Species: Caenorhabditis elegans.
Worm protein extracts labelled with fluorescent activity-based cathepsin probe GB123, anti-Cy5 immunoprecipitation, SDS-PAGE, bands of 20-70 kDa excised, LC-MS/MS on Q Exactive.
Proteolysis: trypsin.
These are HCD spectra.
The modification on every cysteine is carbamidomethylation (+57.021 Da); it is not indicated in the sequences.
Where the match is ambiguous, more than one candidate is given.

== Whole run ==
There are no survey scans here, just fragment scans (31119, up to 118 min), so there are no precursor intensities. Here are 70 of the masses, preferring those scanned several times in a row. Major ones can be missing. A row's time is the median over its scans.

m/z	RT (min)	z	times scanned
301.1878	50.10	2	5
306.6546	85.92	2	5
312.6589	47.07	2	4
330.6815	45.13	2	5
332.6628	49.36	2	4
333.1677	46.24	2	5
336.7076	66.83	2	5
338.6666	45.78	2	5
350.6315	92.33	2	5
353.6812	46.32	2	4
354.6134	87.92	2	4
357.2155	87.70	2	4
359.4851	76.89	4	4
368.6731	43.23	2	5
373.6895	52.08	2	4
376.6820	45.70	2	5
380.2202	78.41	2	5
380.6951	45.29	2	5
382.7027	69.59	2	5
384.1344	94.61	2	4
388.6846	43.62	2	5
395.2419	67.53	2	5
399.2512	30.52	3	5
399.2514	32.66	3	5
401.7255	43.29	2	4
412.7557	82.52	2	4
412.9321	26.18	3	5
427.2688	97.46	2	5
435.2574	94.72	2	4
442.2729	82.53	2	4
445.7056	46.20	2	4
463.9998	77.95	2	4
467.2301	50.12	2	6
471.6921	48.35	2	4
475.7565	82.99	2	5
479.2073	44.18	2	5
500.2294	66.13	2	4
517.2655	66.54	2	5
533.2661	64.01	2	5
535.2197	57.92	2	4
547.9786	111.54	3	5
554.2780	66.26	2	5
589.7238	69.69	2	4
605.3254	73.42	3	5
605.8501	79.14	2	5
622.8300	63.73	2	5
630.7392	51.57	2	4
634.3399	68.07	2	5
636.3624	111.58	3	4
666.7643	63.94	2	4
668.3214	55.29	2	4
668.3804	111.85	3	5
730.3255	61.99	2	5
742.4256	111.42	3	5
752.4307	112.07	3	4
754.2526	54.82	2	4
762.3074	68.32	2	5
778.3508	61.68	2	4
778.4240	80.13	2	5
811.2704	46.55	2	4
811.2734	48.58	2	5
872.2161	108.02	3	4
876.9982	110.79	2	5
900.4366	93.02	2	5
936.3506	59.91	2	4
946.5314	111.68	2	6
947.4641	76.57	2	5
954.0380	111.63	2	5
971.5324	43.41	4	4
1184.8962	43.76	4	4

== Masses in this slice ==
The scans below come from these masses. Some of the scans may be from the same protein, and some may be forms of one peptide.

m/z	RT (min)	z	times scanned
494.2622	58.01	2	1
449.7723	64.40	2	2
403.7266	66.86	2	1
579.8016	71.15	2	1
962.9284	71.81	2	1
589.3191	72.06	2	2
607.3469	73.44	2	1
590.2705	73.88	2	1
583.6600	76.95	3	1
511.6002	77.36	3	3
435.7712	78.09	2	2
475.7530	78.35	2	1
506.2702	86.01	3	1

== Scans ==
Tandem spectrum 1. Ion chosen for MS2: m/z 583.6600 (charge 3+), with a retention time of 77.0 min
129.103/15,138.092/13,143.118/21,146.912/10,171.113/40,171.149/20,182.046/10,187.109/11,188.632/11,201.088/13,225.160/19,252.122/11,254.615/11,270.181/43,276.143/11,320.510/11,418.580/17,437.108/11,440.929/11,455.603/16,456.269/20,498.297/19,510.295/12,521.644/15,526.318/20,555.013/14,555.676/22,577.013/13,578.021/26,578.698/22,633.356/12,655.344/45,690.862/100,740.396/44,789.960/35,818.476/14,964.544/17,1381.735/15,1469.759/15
Fragment annotation: 129.10 is y1-H2O, 143.12 is a2, 171.11 is b2, 270.18 is b3, 633.36 is y7, 655.34 is y14(2+), 690.86 is y15(2+), 740.40 is y16(2+), 818.48 is y9
Peptide: VAVVAGYGDVGKGSAASLK
Posterior probability: 90%

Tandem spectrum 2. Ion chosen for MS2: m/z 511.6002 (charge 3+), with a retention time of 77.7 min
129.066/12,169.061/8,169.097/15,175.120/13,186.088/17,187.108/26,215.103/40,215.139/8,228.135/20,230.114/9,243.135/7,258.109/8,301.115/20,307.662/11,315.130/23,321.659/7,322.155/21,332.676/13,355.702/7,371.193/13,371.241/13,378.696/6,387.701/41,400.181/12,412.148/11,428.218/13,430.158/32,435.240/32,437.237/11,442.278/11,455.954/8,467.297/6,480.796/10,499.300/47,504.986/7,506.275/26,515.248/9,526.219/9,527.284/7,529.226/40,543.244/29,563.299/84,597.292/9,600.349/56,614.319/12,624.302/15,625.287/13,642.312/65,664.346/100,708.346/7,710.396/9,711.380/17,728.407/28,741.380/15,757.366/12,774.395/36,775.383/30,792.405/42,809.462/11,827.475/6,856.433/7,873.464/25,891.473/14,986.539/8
Fragment annotation: 129.07 is int GA, 175.12 is y1, 186.09 is int GQ, 187.11 is a2, 215.10 is b2, 215.14 is int EI-CO, 228.14 is int VQ, 230.11 is int QT, 243.14 is int EI, 258.11 is int QE, 301.12 is int DGQ, 315.13 is int GQE, 322.16 is y2, 332.68 is y6(2+), 371.19 is int QEI, 371.24 is y3-CH4SO, 387.70 is y7-H2O(2+), 400.18 is b4, 428.22 is int GQEI, 430.16 is int DGQE, 435.24 is y3, 437.24 is y8-H2O(2+), 442.28 is y4-CH4SO, 499.30 is y5-CH4SO, 506.28 is y4, 529.23 is b5, 563.30 is y5, 600.35 is y6-CH4SO, 614.32 is a6, 624.30 is b6-H2O, 625.29 is b6-NH3, 642.31 is b6, 664.35 is y6, 708.35 is y13-H2O(2+), 728.41 is y7-CH4SO, 741.38 is b7, 774.40 is y7-H2O, 775.38 is y7-NH3, 792.41 is y7, 827.48 is y8-CH4SO, 873.46 is y8-H2O, 891.47 is y8, 986.54 is y9-H2O
Peptide: VDGQEIVQTGAIM(ox)R
Posterior probability: 99%

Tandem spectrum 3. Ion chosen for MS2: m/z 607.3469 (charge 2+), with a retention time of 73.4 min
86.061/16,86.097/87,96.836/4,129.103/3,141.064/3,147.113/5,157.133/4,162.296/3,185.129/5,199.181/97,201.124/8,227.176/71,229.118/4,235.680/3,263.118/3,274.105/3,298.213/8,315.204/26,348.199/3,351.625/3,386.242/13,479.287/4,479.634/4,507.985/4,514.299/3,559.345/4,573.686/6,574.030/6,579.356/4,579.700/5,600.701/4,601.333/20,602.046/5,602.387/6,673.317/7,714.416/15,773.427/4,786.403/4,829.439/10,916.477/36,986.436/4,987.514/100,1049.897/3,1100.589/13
Fragment annotation: 86.10 is imm(L/I), 129.10 is y1-H2O, 147.11 is y1, 157.13 is int LA-CO, 185.13 is int LA, 199.18 is a2, 201.12 is y2-NH3, 227.18 is b2, 229.12 is int DL, 274.11 is int ASD, 298.21 is b3, 315.20 is y3, 386.24 is y4, 514.30 is y5, 601.33 is y6, 714.42 is y7, 829.44 is y8, 916.48 is y9, 987.51 is y10, 1100.59 is y11
Peptide: ILASDLSQAPAK
Posterior probability: 99%

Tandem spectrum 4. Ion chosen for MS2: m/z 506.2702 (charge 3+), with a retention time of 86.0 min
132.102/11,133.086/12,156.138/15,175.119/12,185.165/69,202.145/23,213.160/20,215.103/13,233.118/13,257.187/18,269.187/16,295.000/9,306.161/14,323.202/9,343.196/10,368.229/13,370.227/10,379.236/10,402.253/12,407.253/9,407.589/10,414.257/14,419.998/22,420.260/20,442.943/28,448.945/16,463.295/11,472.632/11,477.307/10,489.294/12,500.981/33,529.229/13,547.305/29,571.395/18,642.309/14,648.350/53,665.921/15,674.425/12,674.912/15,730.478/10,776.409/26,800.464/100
Against scan 2, this peptide measures about 15.99 Da lighter. The peaks in common include that scan's b2, b5, b6 and y1. Shifted by that mass: scan 2's y2 to 306.16, y5 to 547.31, y6 to 648.35, y7 to 776.41.
Fragment annotation: 175.12 is y1, 215.10 is b2, 306.16 is y2, 343.20 is int TGAI, 529.23 is b5, 547.31 is y5, 642.31 is b6, 648.35 is y6, 776.41 is y7
Peptide: VDGQEIVQTGAIMR
Posterior probability: 99%

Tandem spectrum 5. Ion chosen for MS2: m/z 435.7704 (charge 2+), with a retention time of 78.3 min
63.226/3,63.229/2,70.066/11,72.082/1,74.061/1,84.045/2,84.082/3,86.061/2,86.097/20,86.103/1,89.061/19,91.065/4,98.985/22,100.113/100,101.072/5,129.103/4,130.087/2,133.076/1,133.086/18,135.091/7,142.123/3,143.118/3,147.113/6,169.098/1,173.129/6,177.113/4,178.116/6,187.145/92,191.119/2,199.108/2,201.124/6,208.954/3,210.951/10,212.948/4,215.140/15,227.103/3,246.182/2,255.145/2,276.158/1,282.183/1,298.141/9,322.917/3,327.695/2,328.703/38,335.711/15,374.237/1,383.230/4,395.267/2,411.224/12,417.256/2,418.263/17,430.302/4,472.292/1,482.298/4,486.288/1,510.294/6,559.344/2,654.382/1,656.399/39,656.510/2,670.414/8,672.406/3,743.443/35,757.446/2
Fragment annotation: 70.07 is imm(P), 72.08 is imm(V), 74.06 is a1, 84.05 is imm(E-H2O), 84.08 is imm(K-NH3), 86.10 is imm(L/I), 129.10 is y1-H2O, 130.09 is y1-NH3, 147.11 is y1, 187.15 is a2, 215.14 is b2, 246.18 is y2, 298.14 is int PEA, 328.70 is y6(2+), 411.22 is int IPEA, 430.30 is y4, 510.29 is int PEALV, 559.34 is y5, 656.40 is y6
Peptide: TIPEALVK
Posterior probability: 98%

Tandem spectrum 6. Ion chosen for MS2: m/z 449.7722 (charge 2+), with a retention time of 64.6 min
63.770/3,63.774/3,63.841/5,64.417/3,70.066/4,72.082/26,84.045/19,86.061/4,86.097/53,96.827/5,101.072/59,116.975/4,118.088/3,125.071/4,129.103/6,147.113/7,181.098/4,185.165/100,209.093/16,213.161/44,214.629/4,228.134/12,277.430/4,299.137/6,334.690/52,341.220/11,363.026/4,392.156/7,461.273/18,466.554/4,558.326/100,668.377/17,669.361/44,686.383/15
Fragment annotation: 70.07 is imm(P), 72.08 is imm(V), 84.05 is imm(Q-NH3), 86.10 is imm(L/I), 101.07 is imm(Q), 129.10 is y1-H2O, 147.11 is y1, 185.17 is a2, 213.16 is b2, 228.13 is int VQ, 299.14 is int PGGS, 334.69 is y7-H2O(2+), 341.22 is b3, 461.27 is y5, 558.33 is y6, 668.38 is y7-H2O, 669.36 is y7-NH3, 686.38 is y7
Peptide: LVQPGGSLK
Posterior probability: 98%

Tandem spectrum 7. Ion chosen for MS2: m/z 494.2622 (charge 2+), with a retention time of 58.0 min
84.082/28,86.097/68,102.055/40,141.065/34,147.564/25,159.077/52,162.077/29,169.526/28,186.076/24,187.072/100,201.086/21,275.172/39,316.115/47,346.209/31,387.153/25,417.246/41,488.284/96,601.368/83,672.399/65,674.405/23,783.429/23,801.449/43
Fragment annotation: 84.08 is imm(K-NH3), 86.10 is imm(L/I), 102.06 is a1, 159.08 is a2, 187.07 is b2, 201.09 is int EA, 275.17 is y2, 316.12 is b3, 387.15 is b4, 601.37 is y5, 801.45 is y7
Peptide: EGEANVLQK
Posterior probability: 90%

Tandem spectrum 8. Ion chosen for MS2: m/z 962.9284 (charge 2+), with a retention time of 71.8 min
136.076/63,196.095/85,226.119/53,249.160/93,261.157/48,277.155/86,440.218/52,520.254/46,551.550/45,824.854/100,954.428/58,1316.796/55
Fragment annotation: 136.08 is imm(Y), 249.16 is a2, 261.16 is y2, 277.16 is b2, 440.22 is b3, 520.25 is y4, 824.85 is y13(2+)
Peptide: YIYYDEGTREDCVNK
Posterior probability: 90%

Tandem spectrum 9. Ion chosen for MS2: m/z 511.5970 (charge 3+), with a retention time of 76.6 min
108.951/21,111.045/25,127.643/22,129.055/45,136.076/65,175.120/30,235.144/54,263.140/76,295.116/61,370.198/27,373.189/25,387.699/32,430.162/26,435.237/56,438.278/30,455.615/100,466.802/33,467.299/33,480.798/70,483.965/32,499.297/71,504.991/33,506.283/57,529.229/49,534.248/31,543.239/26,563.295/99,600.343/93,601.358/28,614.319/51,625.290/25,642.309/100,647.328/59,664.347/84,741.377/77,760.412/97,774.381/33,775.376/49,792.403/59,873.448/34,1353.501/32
Same precursor as scan 2. Recurring here: that scan's b6, b7, y1, y3, y4, y5, y6 and y7.
Fragment annotation: 175.12 is y1, 387.70 is y7-H2O(2+), 435.24 is y3, 499.30 is y5-CH4SO, 506.28 is y4, 529.23 is b5, 563.30 is y5, 600.34 is y6-CH4SO, 625.29 is b6-NH3, 642.31 is b6, 647.33 is y6-NH3, 664.35 is y6, 741.38 is b7, 774.38 is y7-H2O, 775.38 is y7-NH3, 792.40 is y7, 873.45 is y8-H2O
Peptide: VDGQEIVQTGAIM(ox)R
Posterior probability: 99%

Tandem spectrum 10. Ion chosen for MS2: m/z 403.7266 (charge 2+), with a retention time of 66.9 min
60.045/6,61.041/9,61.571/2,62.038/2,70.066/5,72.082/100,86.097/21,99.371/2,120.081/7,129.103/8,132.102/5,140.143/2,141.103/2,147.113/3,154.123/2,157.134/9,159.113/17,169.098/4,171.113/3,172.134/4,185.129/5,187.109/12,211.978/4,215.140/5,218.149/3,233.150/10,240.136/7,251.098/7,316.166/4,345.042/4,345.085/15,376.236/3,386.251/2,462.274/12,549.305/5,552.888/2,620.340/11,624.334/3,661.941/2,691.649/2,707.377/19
Fragment annotation: 60.05 is imm(S), 70.07 is imm(P), 72.08 is imm(V), 120.08 is imm(F), 129.10 is y1-H2O, 147.11 is y1, 159.11 is a2, 169.10 is b2-H2O, 187.11 is b2, 218.15 is y2, 240.14 is b3-H2O, 316.17 is int PFA, 462.27 is y4, 549.31 is y5, 620.34 is y6, 707.38 is y7
Peptide: VSASPFAK
Posterior probability: 99%

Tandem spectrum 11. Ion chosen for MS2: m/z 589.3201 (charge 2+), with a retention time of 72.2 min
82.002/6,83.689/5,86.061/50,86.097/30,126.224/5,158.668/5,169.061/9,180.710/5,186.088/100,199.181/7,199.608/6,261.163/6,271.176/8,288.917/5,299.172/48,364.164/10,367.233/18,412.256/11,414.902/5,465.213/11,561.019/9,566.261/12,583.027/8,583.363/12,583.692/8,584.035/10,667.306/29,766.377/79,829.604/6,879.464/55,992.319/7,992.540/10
Fragment annotation: 86.10 is imm(L/I), 169.06 is b2-NH3, 186.09 is b2, 271.18 is a3, 299.17 is b3, 364.16 is y3, 412.26 is b4, 465.21 is y4, 566.26 is y5, 667.31 is y6, 766.38 is y7, 879.46 is y8, 992.54 is y9
Peptide: ANIIVTTTGCK
Posterior probability: 99%

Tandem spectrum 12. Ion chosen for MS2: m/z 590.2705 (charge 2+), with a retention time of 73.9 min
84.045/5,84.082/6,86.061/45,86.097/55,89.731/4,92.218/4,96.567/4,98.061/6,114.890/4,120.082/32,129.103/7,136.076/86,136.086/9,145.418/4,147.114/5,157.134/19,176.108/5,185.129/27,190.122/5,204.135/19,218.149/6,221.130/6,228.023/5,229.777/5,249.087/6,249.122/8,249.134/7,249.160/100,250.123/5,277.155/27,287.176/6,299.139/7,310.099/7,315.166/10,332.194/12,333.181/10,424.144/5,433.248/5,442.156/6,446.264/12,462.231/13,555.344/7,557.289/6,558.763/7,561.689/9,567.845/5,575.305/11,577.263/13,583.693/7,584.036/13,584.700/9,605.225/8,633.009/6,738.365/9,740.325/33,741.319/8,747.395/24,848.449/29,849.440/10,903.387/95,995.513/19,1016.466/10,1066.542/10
Fragment annotation: 84.05 is imm(E-H2O), 86.10 is imm(L/I), 136.08 is imm(Y), 249.16 is a2, 277.16 is b2, 462.23 is y4, 577.26 is y5, 740.33 is y6, 903.39 is y7, 1016.47 is y8
Peptide: YIYYDEGTR
Posterior probability: 99%

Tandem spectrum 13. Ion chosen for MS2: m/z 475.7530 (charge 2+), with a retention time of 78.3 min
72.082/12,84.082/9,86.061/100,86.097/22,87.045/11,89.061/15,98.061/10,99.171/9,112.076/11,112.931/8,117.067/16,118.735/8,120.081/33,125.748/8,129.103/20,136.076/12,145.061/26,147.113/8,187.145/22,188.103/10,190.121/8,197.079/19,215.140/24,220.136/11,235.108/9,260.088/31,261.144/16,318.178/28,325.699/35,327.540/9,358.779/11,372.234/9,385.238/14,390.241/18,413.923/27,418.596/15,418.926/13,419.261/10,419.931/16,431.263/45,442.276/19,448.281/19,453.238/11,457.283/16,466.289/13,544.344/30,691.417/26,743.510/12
Fragment annotation: 84.08 is imm(K-NH3), 86.10 is imm(L/I), 117.07 is a2, 120.08 is imm(F), 129.10 is y1-H2O, 145.06 is b2, 147.11 is y1, 260.09 is b3, 318.18 is y3, 431.26 is y4, 544.34 is y5, 691.42 is y6
Peptide: SGDFIIGNK
Posterior probability: 99%

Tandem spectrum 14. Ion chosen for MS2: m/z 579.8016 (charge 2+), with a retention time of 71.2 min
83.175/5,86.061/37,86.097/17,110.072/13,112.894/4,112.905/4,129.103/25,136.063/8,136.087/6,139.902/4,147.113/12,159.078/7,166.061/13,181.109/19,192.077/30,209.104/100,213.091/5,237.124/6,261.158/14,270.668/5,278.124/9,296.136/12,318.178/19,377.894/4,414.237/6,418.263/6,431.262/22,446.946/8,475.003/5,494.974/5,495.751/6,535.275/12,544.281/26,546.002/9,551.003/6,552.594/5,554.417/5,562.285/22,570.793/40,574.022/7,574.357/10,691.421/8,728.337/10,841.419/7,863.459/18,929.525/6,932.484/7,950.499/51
Compared with scan 13, the neutral mass is about 208.10 Da heavier. The peaks in common include scan 13's y1, y3, y4 and y6.
Fragment annotation: 86.10 is imm(L/I), 110.07 is imm(H), 129.10 is y1-H2O, 147.11 is y1, 181.11 is a2, 209.10 is b2, 261.16 is y2, 278.12 is b3-H2O, 296.14 is b3, 318.18 is y3, 414.24 is y4-NH3, 431.26 is y4, 535.28 is y10-H2O(2+), 544.28 is y10(2+), 570.79 is precursor-H2O(2+), 691.42 is y6, 728.34 is b7, 841.42 is b8, 863.46 is y8, 932.48 is y9-H2O, 950.50 is y9
Peptide: AHSGDFIIGNK
Posterior probability: 99%

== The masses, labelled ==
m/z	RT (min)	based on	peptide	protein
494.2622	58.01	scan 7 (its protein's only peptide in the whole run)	EGEANVLQK	kin-2 (rests on one peptide)
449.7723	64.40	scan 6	LVQPGGSLK	-
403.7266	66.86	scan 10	VSASPFAK	dlat-1
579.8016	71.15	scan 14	AHSGDFIIGNK	gst-10
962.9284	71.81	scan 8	YIYYDEGTREDCVNK	gst-10
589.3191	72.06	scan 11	ANIIVTTTGCK	ahcy-1
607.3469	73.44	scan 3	ILASDLSQAPAK	dlat-1
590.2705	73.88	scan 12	YIYYDEGTR	gst-10
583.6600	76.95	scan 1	VAVVAGYGDVGKGSAASLK	ahcy-1
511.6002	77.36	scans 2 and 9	VDGQEIVQTGAIM(ox)R	gst-10
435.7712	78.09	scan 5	TIPEALVK	gst-10
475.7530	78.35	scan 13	SGDFIIGNK	gst-10
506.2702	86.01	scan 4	VDGQEIVQTGAIMR	gst-10

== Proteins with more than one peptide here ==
- Scans 1 and 11: 2 peptides of Adenosylhomocysteinase (ahcy-1, P27604). These scans cover residues 217-235 and 271-281 of its 437 residues.
- Scans 2, 4, 5, 8, 9, 12, 13 and 14: 6 peptides of Glutathione S-transferase P 10 (gst-10, Q9N4X8). These scans cover residues 58-71, 107-129 and 136-146 of its 210 residues.
- Scans 3 and 10: 2 peptides of Dihydrolipoyllysine-residue acetyltransferase component of pyruvate dehydrogenase complex, mitochondrial (dlat-1, Q19749). These scans cover residues 220-227 and 249-260 of its 507 residues.